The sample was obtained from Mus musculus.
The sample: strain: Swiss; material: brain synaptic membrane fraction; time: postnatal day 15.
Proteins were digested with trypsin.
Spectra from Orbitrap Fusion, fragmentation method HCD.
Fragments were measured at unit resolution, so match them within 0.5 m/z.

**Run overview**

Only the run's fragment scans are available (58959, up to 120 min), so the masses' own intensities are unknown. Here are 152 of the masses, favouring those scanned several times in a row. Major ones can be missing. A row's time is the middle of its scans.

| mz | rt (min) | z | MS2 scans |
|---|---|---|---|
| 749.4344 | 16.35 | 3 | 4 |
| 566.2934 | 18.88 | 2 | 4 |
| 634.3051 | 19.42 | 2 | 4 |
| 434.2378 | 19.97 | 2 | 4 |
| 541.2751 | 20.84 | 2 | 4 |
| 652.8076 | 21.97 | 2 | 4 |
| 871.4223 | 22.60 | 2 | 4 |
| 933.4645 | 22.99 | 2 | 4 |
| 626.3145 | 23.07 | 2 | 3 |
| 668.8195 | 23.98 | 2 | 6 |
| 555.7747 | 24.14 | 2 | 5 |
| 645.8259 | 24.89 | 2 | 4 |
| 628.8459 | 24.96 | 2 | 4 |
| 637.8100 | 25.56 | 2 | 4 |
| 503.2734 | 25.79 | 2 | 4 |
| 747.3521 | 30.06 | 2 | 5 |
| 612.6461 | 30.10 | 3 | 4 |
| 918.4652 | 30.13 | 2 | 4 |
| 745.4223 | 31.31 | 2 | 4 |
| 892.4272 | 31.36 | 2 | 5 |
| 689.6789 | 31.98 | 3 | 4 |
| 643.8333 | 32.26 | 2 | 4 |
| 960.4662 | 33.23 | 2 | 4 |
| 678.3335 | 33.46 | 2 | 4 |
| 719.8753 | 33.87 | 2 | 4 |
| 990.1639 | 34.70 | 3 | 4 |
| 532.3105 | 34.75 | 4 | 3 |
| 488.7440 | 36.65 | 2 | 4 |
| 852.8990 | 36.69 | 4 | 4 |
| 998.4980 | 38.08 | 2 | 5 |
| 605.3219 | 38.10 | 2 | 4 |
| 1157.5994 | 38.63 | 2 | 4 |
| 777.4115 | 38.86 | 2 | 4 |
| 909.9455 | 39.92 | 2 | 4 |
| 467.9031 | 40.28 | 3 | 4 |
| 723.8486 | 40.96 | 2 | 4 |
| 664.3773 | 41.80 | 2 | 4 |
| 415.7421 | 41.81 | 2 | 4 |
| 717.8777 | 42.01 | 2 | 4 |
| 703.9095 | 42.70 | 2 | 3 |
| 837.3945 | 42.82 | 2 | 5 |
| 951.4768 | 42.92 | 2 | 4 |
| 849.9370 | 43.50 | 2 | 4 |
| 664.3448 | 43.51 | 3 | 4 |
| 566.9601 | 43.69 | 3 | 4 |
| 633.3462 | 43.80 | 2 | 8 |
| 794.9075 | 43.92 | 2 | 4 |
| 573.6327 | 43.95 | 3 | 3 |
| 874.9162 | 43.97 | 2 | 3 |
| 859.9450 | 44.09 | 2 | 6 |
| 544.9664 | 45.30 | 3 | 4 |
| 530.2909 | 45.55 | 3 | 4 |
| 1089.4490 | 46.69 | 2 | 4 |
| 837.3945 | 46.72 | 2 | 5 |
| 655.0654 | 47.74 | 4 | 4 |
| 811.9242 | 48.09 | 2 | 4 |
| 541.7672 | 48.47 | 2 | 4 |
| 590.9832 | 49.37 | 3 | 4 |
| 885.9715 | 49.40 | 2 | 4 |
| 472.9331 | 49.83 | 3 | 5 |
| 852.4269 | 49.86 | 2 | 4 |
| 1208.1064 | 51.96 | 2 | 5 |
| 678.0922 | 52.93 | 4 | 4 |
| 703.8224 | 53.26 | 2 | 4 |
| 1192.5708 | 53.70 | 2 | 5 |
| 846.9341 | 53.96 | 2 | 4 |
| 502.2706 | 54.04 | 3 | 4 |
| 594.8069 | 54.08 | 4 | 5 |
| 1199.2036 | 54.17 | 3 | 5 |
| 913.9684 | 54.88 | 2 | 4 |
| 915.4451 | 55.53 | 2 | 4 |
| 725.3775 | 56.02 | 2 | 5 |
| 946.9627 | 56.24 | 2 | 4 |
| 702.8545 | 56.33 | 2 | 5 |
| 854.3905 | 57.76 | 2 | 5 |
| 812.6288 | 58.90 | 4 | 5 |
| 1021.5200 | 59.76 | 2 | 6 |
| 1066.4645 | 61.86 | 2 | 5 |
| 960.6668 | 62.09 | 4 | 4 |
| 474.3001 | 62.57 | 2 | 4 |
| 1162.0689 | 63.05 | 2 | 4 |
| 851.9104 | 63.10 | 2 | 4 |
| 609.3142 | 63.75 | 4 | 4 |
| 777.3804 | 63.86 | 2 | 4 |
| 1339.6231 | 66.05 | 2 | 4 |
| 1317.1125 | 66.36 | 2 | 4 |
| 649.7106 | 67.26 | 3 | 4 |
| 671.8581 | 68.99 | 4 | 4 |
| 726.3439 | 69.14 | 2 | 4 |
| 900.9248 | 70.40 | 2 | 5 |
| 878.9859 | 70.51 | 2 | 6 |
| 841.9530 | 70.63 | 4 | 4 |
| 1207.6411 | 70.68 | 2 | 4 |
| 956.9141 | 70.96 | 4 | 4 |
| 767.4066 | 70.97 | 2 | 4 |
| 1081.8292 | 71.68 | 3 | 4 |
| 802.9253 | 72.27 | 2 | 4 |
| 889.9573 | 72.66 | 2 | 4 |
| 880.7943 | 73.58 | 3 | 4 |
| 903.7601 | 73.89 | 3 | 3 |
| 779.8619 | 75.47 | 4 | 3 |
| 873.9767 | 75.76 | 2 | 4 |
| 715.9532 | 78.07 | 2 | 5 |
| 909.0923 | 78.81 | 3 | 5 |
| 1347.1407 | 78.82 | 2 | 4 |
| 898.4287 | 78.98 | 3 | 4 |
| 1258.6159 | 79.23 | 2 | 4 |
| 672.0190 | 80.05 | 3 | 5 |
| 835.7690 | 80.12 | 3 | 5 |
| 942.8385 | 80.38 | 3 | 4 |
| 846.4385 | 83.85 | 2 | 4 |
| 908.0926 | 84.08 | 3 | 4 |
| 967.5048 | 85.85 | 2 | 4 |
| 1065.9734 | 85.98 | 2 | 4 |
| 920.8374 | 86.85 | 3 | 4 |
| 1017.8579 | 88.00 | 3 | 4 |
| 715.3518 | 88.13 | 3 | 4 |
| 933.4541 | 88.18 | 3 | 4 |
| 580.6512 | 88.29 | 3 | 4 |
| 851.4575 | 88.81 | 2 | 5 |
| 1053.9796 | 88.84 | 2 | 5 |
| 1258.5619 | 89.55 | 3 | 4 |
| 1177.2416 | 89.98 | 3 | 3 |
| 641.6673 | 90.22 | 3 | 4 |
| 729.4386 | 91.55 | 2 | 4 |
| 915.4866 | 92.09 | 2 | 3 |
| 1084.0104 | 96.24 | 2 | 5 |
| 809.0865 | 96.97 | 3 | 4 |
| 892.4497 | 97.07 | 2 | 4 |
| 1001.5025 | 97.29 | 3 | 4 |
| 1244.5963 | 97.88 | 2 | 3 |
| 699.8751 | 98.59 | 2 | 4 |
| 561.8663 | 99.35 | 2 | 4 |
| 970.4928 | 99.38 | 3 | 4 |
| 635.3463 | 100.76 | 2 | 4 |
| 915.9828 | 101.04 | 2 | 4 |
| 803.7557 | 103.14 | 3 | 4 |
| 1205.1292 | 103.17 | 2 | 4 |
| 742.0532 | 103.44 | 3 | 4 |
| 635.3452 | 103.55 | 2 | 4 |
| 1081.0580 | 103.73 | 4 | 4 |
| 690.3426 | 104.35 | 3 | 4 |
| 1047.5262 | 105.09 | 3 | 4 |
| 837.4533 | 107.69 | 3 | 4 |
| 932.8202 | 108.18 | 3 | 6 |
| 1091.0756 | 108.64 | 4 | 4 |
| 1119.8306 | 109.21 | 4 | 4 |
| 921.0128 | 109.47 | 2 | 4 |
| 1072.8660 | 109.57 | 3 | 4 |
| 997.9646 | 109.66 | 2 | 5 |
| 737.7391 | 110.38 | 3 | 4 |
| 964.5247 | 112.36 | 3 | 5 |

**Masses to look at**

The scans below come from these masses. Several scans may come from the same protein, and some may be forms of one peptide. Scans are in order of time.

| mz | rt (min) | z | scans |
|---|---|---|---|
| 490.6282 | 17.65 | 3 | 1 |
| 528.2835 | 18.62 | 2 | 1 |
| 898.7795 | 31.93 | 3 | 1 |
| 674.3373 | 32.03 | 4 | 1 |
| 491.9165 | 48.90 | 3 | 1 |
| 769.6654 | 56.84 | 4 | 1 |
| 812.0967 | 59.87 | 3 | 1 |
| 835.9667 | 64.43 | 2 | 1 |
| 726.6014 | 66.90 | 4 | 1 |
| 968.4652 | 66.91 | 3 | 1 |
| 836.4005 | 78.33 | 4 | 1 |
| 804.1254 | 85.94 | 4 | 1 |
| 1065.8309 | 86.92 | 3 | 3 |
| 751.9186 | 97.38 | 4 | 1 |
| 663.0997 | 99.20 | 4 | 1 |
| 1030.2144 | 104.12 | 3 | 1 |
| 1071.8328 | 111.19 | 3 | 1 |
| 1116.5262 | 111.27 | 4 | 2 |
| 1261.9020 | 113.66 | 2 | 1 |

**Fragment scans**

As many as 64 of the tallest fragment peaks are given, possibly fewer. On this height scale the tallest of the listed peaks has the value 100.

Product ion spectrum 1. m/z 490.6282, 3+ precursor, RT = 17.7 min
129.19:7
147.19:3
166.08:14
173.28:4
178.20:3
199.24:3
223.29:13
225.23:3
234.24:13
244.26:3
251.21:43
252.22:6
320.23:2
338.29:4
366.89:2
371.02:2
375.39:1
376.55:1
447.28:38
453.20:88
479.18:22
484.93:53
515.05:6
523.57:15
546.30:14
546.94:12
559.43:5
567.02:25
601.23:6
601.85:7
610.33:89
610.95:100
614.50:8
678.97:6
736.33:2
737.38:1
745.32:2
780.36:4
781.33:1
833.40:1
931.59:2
ID: LHSSPPVVRPRPK
Confidence: 0.99
From: Microtubule-associated serine/threonine-protein kinase 1 (Mast1, Q9R1L5)
What each peak is:
y1-H2O 129.19
y1 147.19
a2 223.29
y2 244.26
b2 251.21
b3 338.29
y12 3+ 453.20
y4-H2O or b9-NH3 2+ 479.18
p-H2O 3+ 484.93
y9 2+ 523.57
y10 2+ 567.02
y11 2+ 610.33
y12 2+ 678.97

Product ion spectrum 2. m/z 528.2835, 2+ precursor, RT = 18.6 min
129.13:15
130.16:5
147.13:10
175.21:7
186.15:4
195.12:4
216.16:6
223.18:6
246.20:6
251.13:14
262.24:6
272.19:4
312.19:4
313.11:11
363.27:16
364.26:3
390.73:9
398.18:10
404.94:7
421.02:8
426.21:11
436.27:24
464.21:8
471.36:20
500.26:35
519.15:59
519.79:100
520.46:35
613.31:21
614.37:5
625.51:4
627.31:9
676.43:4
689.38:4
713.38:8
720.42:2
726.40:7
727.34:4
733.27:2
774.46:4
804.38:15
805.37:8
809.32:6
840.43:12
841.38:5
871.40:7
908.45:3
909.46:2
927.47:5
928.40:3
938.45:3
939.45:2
ID: QSNLLHTSR
Confidence: 0.99
From: Microtubule-associated serine/threonine-protein kinase 1 (Mast1, Q9R1L5)
What each peak is:
y1 175.21
b2 216.16
y4 2+ 251.13
y2 262.24
b3-H2O 312.19
b3-NH3 313.11
y3 363.27
y3 iso1 364.26
b4-NH3 426.21
y8 2+ 464.21
y4 500.26
p-H2O 2+ 519.15
y5 613.31
y5 iso1 614.37
b6-NH3 676.43
y6 726.40
y6 iso1 727.34
y7 840.43
y7 iso1 841.38
y8 927.47
y8 iso1 928.40

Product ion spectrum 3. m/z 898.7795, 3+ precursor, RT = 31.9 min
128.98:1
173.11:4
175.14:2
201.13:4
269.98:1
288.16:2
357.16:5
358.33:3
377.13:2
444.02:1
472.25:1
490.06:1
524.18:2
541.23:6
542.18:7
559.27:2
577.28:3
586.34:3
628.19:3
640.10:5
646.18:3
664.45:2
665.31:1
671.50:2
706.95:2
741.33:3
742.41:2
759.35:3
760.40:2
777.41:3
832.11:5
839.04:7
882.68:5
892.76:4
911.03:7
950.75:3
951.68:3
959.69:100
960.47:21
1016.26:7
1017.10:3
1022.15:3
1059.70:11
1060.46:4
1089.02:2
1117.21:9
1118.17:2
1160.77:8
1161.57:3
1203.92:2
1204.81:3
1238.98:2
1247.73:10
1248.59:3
ID: SLSSSDSLPGSPTHGLPARSPTHSYR
Confidence: 0.99
From: Microtubule-associated serine/threonine-protein kinase 1 (Mast1, Q9R1L5)
What each peak is:
a2 173.11
y1 175.14
b2 201.13
b3 288.16
b4-H2O 357.16
b6-H2O 559.27
b6 577.28
y10 2+ 586.34
y12 2+ 671.50
b8-H2O 759.35
b8 777.41
y15 2+ 839.04
y16 2+ 882.68
y17 2+ 911.03
y18 2+ 959.69
y20 2+ 1059.70
y21 2+ 1117.21
y22 2+ 1160.77
y24 2+ 1247.73

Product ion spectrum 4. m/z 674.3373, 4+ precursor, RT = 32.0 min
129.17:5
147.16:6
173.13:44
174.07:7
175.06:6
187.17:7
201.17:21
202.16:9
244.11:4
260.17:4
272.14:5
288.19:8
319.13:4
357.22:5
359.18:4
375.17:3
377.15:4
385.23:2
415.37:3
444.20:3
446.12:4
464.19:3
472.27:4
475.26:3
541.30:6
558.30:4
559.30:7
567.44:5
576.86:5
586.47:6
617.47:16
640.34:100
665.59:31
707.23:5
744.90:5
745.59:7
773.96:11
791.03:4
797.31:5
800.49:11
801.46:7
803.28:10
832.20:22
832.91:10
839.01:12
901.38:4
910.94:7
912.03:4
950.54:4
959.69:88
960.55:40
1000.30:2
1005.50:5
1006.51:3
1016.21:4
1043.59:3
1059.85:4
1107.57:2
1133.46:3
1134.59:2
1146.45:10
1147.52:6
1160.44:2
The same neutral mass as scan 3, at another charge and at about the same time. Shared peaks include scan 3's b2, b3, y10 2+, y15 2+, y17 2+, y18 2+ and y20 2+.
ID: SLSSSDSLPGSPTHGLPARSPTHSYR
Confidence: 0.90
From: Microtubule-associated serine/threonine-protein kinase 1 (Mast1, Q9R1L5)
What each peak is:
a2 173.13
b2 201.17
a3 260.17
b3 288.19
b4-H2O 357.22
b4 375.17
b5-H2O 444.20
b6-H2O 559.30
y10 2+ 586.47
y18 3+ 640.34
y23 3+ 803.28
y24 3+ 832.20
y15 2+ 839.01
y17 2+ 910.94
y18 2+ 959.69
y19 2+ 1016.21
y20 2+ 1059.85

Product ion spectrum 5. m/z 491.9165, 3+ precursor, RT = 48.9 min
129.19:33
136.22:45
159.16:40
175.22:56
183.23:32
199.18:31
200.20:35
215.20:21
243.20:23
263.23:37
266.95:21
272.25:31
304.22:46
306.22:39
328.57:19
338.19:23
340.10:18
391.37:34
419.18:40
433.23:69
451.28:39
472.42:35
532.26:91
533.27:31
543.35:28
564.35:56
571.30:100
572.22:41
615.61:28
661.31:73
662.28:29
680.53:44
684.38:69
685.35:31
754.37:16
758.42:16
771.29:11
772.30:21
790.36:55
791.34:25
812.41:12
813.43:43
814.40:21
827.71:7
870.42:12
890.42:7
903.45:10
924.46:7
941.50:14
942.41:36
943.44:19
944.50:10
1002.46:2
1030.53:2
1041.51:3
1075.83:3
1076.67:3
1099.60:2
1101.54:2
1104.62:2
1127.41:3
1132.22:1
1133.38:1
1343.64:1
ID: ERWVLEEVEER
Confidence: 0.98
From: Microtubule-associated serine/threonine-protein kinase 1 (Mast1, Q9R1L5)
What each peak is:
Imm-W 159.16
y1 175.22
y4 2+ 266.95
y2 304.22
y3 433.23
y4 532.26
y4 iso1 533.27
a4 543.35
b4 571.30
b4 iso1 572.22
y5 661.31
y5 iso1 662.28
b5 684.38
b5 iso1 685.35
y6-H2O 772.30
y6 790.36
y6 iso1 791.34
b6 813.43
b6 iso1 814.40
y7 903.45
b7-H2O 924.46
b7 942.41
b7 iso1 943.44
y8 1002.46
b8 1041.51

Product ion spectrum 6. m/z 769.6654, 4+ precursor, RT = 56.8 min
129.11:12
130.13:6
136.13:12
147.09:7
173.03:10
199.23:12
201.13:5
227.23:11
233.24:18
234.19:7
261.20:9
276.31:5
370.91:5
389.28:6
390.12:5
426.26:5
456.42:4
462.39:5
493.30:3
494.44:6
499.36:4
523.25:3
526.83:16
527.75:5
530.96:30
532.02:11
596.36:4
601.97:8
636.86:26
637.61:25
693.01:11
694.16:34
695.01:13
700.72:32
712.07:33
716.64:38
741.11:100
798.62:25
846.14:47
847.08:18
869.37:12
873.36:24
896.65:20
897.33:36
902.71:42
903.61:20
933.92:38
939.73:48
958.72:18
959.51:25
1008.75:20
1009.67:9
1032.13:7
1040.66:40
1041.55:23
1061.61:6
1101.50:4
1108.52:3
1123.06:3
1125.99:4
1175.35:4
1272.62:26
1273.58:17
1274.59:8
ID: RLGRQESPLSLGADPLLPDGVQRPMASSK
Confidence: 0.90
From: Microtubule-associated serine/threonine-protein kinase 1 (Mast1, Q9R1L5)
What each peak is:
a1 or y1-H2O 129.11
y1 147.09
b6 2+ 370.91
y5 523.25
b15 3+ or y15-H2O 3+ 526.83
y10 2+ 530.96
y12 2+ 636.86
b14 2+ 741.11
y15 2+ 798.62
b16 2+ 846.14
b17 2+ 902.71
b19 2+ 1008.75
y12 1272.62
y12 iso1 1273.58

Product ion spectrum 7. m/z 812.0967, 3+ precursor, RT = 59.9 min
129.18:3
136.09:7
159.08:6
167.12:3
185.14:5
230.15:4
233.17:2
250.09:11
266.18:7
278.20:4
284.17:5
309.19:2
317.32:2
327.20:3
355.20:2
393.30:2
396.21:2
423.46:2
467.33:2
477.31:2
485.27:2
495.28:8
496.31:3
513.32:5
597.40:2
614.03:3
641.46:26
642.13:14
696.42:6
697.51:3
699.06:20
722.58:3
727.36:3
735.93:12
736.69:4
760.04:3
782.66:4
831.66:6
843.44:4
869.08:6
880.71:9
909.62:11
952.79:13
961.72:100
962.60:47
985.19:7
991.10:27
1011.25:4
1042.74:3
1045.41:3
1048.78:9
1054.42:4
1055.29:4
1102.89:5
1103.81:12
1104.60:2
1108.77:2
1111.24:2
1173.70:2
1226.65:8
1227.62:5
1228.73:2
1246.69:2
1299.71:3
ID: SAAPSVPPASLMVPGTKPEAGLNSR
Confidence: 0.90
From: Microtubule-associated serine/threonine-protein kinase 1 (Mast1, Q9R1L5)
What each peak is:
b2 159.08
b3 230.15
b4 327.20
b5-H2O 396.21
a6 485.27
b6-H2O 495.28
b6-H2O iso1 496.31
b6 513.32
y12 2+ 614.03
y19 3+ 641.46
y22 3+ 735.93
y8 843.44
b19 2+ 909.62
y19-H2O 2+ 952.79
y19 2+ 961.72
y20 2+ 1011.25
y12 1226.65
y12 iso1 1227.62

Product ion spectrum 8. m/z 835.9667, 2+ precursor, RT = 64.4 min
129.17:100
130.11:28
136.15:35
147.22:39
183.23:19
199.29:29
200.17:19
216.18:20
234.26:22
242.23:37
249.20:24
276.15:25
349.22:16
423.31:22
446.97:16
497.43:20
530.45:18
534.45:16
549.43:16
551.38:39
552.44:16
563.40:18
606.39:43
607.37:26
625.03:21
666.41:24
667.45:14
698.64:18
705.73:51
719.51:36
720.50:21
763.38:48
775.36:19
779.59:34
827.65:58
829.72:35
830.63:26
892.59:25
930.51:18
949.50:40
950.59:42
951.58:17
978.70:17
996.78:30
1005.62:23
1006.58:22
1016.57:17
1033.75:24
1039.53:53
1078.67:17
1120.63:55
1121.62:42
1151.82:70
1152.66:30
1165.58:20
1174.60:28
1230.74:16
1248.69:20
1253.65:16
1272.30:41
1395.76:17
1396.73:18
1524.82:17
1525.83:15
ID: INRLPANLLDQFEK
Confidence: 0.99
From: Disks large-associated protein 4 (Dlgap4, B1AZP2)
What each peak is:
y1-H2O 129.17
y1 147.22
y2 276.15
y3 423.31
y7 2+ or b8 2+ 446.97
b4 497.43
y4 551.38
y4 iso1 552.44
b11 2+ 625.03
y5 666.41
b12 2+ 698.64
b7 or y6 779.59
y7 or b8 892.59
b9 1005.62
b10 1120.63
b10 iso1 1121.62
y10 1174.60
b11-H2O 1230.74
b11 1248.69
b12 1395.76
b12 iso1 1396.73
b13 1524.82
b13 iso1 1525.83

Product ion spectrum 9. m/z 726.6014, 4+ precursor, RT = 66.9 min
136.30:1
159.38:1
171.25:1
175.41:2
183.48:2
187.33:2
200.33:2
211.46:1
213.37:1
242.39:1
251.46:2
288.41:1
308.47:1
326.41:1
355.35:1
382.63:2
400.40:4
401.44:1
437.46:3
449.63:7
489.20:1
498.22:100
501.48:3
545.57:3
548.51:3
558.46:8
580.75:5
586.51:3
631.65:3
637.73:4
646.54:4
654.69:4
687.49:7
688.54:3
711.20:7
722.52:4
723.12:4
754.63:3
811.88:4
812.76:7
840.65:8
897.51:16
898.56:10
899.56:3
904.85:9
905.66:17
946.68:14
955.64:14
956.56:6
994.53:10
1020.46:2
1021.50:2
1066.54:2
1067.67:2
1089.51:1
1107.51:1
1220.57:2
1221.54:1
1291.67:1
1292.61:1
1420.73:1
ID: DFHGELALHSLAESDGETPPIEGPGATR
Confidence: 0.99
From: Microtubule-associated serine/threonine-protein kinase 1 (Mast1, Q9R1L5)
What each peak is:
b3 400.40
b3 iso1 401.44
y9 2+ 449.63
y10 2+ 498.22
y5 501.48
y11 2+ 548.51
y6 558.46
b5 586.51
b12 2+ 646.54
y7 687.49
y7 iso1 688.54
b13 2+ 711.20
p-H2O 4+ 722.52
b14 2+ 754.63
b15 2+ 811.88
b16 2+ 840.65
y9 897.51
y9 iso1 898.56
b17 2+ or b27-H2O 3+ 904.85
b18-H2O 2+ 946.68
b18 2+ 955.64
y10 994.53

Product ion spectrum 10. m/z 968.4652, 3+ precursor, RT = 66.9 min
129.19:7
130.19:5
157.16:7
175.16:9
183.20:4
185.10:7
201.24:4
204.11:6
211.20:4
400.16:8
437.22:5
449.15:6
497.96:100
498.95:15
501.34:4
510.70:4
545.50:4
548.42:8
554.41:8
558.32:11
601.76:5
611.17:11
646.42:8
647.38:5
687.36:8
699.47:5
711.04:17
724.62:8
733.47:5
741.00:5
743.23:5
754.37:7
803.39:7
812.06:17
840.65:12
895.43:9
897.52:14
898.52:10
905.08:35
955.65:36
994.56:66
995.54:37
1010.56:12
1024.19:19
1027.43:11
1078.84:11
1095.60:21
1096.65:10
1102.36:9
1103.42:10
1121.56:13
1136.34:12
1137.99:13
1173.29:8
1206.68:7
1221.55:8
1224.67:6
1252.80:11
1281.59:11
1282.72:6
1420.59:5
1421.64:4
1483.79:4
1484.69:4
The same neutral mass as scan 9, at another charge and at about the same time. Shared peaks include scan 9's b18 2+, y5, y6, y7, y9, y10, y10 2+ and y11 2+.
ID: DFHGELALHSLAESDGETPPIEGPGATR
Confidence: 0.99
From: Microtubule-associated serine/threonine-protein kinase 1 (Mast1, Q9R1L5)
What each peak is:
y1-H2O 157.16
y1 175.16
b3 400.16
y10 2+ 497.96
y5 501.34
b9 2+ 510.70
y11 2+ 548.42
b10 2+ 554.41
y6 558.32
b11 2+ 611.17
b12 2+ 646.42
y7 687.36
b13 2+ 711.04
y15-H2O 2+ 733.47
b14 2+ 754.37
b15 2+ 812.06
b16 2+ 840.65
y9 897.52
y9 iso1 898.52
b17 2+ 905.08
b18 2+ 955.65
y10 994.56
y10 iso1 995.54
y11 1095.60
y11 iso1 1096.65
y22 2+ 1103.42
y12-H2O 1206.68
y12 1224.67
y25 2+ 1252.80
y13 1281.59
y13 iso1 1282.72
b13 1420.59
b13 iso1 1421.64
y15 1483.79
y15 iso1 1484.69

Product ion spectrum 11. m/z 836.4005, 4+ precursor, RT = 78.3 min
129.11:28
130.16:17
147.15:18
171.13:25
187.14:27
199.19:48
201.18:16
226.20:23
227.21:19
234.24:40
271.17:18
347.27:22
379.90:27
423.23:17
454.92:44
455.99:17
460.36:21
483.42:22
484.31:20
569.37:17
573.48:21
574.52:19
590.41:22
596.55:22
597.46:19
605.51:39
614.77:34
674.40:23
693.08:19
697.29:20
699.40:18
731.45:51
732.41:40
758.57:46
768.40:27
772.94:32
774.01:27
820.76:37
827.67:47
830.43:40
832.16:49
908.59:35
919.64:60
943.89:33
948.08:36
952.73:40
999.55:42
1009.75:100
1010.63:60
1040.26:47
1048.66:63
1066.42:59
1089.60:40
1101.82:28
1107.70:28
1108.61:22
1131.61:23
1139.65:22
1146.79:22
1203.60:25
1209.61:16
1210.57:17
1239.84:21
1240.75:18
ID: KESESCDCLQGFQLTHSLGGGTGSGMGTLLISK with an M+1 precursor
Confidence: 0.85
From: Tubulin beta-2A chain (Tubb2a, Q7TMM9) (or a close relative)
What each peak is:
y1-H2O 129.11
y1 147.15
y2 234.24
y3 347.27
y4 460.36
y5 573.48
y6 674.40
y7 731.45
y17 2+ 768.40
b25 3+ 827.67
y9 919.64
y20 2+ 943.89
b21 2+ 1089.60
y12-H2O 1146.79

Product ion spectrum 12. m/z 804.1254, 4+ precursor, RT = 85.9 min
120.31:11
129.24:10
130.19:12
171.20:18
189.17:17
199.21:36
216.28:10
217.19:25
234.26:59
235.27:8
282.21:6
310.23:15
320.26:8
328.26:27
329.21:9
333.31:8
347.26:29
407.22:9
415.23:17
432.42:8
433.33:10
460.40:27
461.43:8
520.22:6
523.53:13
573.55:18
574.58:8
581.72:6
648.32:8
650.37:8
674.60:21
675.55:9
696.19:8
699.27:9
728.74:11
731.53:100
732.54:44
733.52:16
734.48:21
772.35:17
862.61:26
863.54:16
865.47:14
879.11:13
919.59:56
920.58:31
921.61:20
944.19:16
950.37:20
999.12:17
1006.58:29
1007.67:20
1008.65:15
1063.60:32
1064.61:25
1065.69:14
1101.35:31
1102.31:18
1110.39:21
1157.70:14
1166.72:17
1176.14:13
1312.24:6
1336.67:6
ID: ESESCDCLQGFQLTHSLGGGTGSGMGTLLISK
Confidence: 0.90
From: Tubulin beta-2A chain (Tubb2a, Q7TMM9) (or a close relative)
What each peak is:
Imm-F 120.31
y1-H2O 129.24
y1-NH3 130.19
a2 189.17
b2-H2O 199.21
y2-H2O 216.28
b2 217.19
y2 234.26
b3-H2O 328.26
y3 347.26
b4-H2O 415.23
b4 433.33
y4 460.40
y4 iso1 461.43
y5 573.55
y5 iso1 574.58
y6 674.60
y6 iso1 675.55
y7 731.53
y7 iso1 732.54
y8 862.61
y8 iso1 863.54
y9 919.59
y9 iso1 920.58
y20 2+ 944.19
y21-H2O 2+ 999.12
y10 1006.58
y10 iso1 1007.67
y11 1063.60
y11 iso1 1064.61
y23-H2O 2+ 1101.35
y23 2+ 1110.39
b27-H2O 2+ 1312.24

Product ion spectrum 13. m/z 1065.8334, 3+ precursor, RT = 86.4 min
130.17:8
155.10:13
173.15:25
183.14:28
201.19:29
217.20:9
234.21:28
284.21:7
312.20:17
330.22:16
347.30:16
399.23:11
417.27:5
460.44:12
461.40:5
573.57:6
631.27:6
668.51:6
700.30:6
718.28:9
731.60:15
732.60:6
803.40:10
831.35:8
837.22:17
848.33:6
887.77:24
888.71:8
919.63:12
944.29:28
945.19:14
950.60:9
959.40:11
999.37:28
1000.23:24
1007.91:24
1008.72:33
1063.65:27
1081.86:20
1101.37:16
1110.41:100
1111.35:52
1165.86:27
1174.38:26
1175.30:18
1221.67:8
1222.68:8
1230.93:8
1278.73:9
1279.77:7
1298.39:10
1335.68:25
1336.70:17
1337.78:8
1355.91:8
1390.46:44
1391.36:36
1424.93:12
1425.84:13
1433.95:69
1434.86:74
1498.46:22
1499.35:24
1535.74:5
ID: unidentified

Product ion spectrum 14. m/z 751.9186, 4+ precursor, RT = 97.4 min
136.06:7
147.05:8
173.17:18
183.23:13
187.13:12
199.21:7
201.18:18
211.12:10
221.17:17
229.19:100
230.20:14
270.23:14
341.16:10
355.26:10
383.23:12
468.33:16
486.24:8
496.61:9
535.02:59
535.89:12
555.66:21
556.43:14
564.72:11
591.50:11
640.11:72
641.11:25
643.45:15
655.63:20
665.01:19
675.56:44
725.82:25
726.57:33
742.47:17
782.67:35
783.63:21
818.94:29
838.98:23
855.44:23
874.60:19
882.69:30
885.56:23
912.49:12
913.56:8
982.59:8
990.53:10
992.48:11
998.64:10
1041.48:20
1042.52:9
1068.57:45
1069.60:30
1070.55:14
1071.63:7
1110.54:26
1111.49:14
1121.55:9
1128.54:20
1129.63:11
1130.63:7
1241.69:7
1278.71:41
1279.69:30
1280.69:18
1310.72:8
ID: GRVNLDSLGESISLLTAPLPQTIHMTLK
Confidence: 0.99
From: Guanylate cyclase soluble subunit alpha-2 (Gucy1a2, F8VQK3)
What each peak is:
y1 147.05
y8 2+ 486.24
y9 2+ 535.02
b11 2+ 564.72
y10 2+ 591.50
y11 2+ 640.11
b13 2+ 665.01
y12 2+ 675.56
y6 or b7 742.47
y14 2+ 782.67
y15 2+ 838.98
b8 855.44
y16 2+ 882.69
b9 or b18 2+ 912.49
y18 2+ 982.59
b10 1041.48
b10 iso1 1042.52
y9 1068.57
y9 iso1 1069.60
b11-H2O 1110.54
b11 1128.54
b11 iso1 1129.63
b12 1241.69
y11 1278.71
y11 iso1 1279.69
b13-H2O 1310.72

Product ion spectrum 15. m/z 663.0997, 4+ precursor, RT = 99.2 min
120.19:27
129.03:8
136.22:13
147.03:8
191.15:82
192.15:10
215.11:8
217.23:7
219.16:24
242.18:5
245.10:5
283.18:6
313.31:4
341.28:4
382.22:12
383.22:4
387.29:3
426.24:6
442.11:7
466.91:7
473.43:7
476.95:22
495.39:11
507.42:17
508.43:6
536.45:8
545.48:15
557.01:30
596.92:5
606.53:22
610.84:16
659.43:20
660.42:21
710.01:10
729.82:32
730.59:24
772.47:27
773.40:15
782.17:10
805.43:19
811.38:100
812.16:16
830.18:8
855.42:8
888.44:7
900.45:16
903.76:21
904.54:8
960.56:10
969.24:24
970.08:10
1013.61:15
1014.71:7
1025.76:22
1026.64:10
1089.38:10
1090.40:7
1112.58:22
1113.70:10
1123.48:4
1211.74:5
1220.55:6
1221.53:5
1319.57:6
ID: AFPFHLMFDSNMVVLQLGEGLRK
Confidence: 0.99
From: Guanylate cyclase soluble subunit alpha-2 (Gucy1a2, F8VQK3)
What each peak is:
Imm-F 120.19
y1-H2O 129.03
y1 147.03
a2 191.15
b2 219.16
y4 473.43
y9 2+ 507.42
y10 2+ 557.01
y11 2+ 606.53
y6 659.43
y19 3+ 729.82
y7 772.47
y7 iso1 773.40
y21 3+ 811.38
y15 2+ 830.18
y8 900.45
y16 2+ 903.76
y17 2+ 969.24
y9 1013.61
y9 iso1 1014.71
y18 2+ 1025.76
b19 2+ 1089.38
y10 1112.58
y10 iso1 1113.70
y11 1211.74

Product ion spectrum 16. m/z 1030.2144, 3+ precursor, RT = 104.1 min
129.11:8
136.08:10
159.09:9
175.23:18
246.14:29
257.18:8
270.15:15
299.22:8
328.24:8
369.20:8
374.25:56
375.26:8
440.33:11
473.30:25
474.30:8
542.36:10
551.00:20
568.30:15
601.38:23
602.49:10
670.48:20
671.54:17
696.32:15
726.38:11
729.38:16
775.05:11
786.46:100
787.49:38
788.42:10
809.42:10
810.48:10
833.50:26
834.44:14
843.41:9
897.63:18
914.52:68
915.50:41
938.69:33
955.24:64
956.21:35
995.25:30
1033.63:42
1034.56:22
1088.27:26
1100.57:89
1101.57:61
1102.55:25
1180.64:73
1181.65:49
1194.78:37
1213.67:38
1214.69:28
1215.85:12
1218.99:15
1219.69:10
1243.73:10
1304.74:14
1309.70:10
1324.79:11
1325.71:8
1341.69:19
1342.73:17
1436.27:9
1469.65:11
ID: KTVDLLYSIFPGDVAQQLWQGQQVQAR
Confidence: 0.99
From: Guanylate cyclase soluble subunit alpha-2 (Gucy1a2, F8VQK3)
What each peak is:
Imm-Y 136.08
Imm-W 159.09
y1 175.23
y2 246.14
y3 374.25
y3 iso1 375.26
y4 473.30
y4 iso1 474.30
y9 2+ 551.00
y5 601.38
y5 iso1 602.49
b6 670.48
y6 729.38
b14 2+ 775.05
y7 786.46
y7 iso1 787.49
b7 833.50
b7 iso1 834.44
y16-H2O 2+ 897.63
y8 914.52
y8 iso1 915.50
b17 2+ 938.69
y17 2+ 955.24
b18 2+ 995.25
b9 1033.63
b9 iso1 1034.56
b19 2+ 1088.27
y9 1100.57
y9 iso1 1101.57
b10 or b21 2+ 1180.64
y10 1213.67
y10 iso1 1214.69
y11-NH3 1324.79
y11-NH3 iso1 1325.71
y11 1341.69
y11 iso1 1342.73
y12 1469.65

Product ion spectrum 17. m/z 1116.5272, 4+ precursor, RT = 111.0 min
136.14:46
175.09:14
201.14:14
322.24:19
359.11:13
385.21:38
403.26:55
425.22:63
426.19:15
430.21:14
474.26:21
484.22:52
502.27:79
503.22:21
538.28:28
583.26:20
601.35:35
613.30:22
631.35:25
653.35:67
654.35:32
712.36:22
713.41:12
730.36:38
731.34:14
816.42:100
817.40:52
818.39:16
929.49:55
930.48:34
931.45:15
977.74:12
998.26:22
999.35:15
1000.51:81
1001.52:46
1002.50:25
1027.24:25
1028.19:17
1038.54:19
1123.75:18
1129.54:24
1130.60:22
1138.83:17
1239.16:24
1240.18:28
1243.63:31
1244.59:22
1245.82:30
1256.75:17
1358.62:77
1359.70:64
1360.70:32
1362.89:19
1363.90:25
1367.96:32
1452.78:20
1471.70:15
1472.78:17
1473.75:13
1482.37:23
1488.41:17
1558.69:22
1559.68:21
ID: VSDTVVEPYNATLSVHQLVENTDETYSIDNEALYDICFR
Confidence: 0.99
From: Tubulin beta-2A chain (Tubb2a, Q7TMM9)
What each peak is:
Imm-Y 136.14
y1 175.09
y2 322.24
b4-H2O 385.21
b4 403.26
y3 425.22
y3 iso1 426.19
a5 474.26
b5-H2O 484.22
b5 502.27
b5 iso1 503.22
y4 538.28
b6-H2O 583.26
b6 601.35
y5 653.35
y5 iso1 654.35
b7-H2O 712.36
b7-H2O iso1 713.41
b7 730.36
b7 iso1 731.34
y6 816.42
y6 iso1 817.40
y7 929.49
y7 iso1 930.48
b18 2+ 977.74
y8 1000.51
y8 iso1 1001.52
b19 2+ 1027.24
y9 1129.54
y10 1243.63
y10 iso1 1244.59
b23 2+ 1256.75
y11 1358.62
y11 iso1 1359.70
b25-H2O 2+ 1362.89
y12 1471.70
y12 iso1 1472.78
y13 1558.69
y13 iso1 1559.68

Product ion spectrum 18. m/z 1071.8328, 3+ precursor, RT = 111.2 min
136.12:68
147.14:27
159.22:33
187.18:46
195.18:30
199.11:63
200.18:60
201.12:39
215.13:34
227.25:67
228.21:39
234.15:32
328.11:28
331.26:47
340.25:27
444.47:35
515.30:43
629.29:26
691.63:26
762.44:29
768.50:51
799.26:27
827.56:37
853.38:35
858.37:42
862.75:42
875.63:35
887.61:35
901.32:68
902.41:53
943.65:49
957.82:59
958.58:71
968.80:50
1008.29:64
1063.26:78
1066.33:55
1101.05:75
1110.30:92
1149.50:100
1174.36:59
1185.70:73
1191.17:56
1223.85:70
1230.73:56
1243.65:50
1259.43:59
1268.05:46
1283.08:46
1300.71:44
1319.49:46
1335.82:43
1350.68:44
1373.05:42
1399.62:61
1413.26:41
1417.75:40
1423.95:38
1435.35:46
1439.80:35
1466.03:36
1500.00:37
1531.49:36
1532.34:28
The same neutral mass as scan 12, at another charge, but 25 min later. Shared peaks include that scan's y2, y8 and y23 2+.
ID: ESESCDCLQGFQLTHSLGGGTGSGMGTLLISK
Confidence: 0.90
From: Tubulin beta-2A chain (Tubb2a, Q7TMM9) (or a close relative)
What each peak is:
y1 147.14
y2 234.15
b3-H2O 328.11
b14-H2O 2+ 762.44
y17 2+ 768.50
y8 862.75
y19 2+ 887.61
b18 2+ 968.80
y21 2+ 1008.29
y23 2+ 1110.30
y24 2+ 1174.36
y25 2+ 1230.73
y15 1335.82

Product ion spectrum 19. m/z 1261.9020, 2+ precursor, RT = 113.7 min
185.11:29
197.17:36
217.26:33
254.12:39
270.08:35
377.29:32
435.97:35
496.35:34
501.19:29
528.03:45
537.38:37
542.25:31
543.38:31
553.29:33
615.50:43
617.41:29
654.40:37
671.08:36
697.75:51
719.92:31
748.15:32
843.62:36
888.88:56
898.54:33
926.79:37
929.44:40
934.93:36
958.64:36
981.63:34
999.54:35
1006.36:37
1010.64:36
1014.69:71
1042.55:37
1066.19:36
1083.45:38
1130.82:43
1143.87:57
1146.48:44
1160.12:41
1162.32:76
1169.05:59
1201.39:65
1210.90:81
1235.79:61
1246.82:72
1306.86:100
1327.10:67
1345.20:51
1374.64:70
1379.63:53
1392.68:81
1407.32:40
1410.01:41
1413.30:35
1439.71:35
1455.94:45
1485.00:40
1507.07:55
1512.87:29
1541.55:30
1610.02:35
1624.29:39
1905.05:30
ID: not identified

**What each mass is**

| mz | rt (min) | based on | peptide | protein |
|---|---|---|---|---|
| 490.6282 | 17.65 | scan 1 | LHSSPPVVRPRPK | Mast1 |
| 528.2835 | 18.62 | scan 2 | QSNLLHTSR | Mast1 |
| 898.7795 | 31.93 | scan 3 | SLSSSDSLPGSPTHGLPARSPTHSYR | Mast1 |
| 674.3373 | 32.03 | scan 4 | SLSSSDSLPGSPTHGLPARSPTHSYR | Mast1 |
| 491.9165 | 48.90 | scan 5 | ERWVLEEVEER | Mast1 |
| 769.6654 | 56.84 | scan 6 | RLGRQESPLSLGADPLLPDGVQRPMASSK | Mast1 |
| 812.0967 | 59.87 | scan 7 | SAAPSVPPASLMVPGTKPEAGLNSR | Mast1 |
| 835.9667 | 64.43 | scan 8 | INRLPANLLDQFEK | Dlgap4 |
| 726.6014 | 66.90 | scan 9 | DFHGELALHSLAESDGETPPIEGPGATR | Mast1 |
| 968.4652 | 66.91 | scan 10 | DFHGELALHSLAESDGETPPIEGPGATR | Mast1 |
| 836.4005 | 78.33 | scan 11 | KESESCDCLQGFQLTHSLGGGTGSGMGTLLISK with an M+1 precursor | Tubb2a (or a close relative) |
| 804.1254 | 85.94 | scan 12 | ESESCDCLQGFQLTHSLGGGTGSGMGTLLISK | Tubb2a (or a close relative) |
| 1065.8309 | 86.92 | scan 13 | no label | - |
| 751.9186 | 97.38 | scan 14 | GRVNLDSLGESISLLTAPLPQTIHMTLK | Gucy1a2 |
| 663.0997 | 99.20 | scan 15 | AFPFHLMFDSNMVVLQLGEGLRK | Gucy1a2 |
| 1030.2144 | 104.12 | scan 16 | KTVDLLYSIFPGDVAQQLWQGQQVQAR | Gucy1a2 |
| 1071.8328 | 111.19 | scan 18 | ESESCDCLQGFQLTHSLGGGTGSGMGTLLISK | Tubb2a (or a close relative) |
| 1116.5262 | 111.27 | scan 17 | VSDTVVEPYNATLSVHQLVENTDETYSIDNEALYDICFR | Tubb2a |
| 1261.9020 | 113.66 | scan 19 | no label | - |

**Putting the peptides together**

- Scans 1, 2, 3, 4, 5, 6, 7, 9 and 10: 7 peptides of Microtubule-associated serine/threonine-protein kinase 1 (Mast1, Q9R1L5). These scans cover residues 1103-1111, 1119-1144, 1241-1253, 1299-1326, 1332-1360, 1479-1489 and 1522-1546 of its 1570 residues.
- Scans 11, 12, 17 and 18: 3 peptides of Tubulin beta-2A chain (Tubb2a, Q7TMM9). These scans cover residues 122-154 and 175-213 of its 445 residues. 2 of the peptides could also come from a close relative.
- Scans 14, 15 and 16: 3 peptides of Guanylate cyclase soluble subunit alpha-2 (Gucy1a2, F8VQK3). These scans cover residues 81-108, 324-346 and 487-513 of its 730 residues.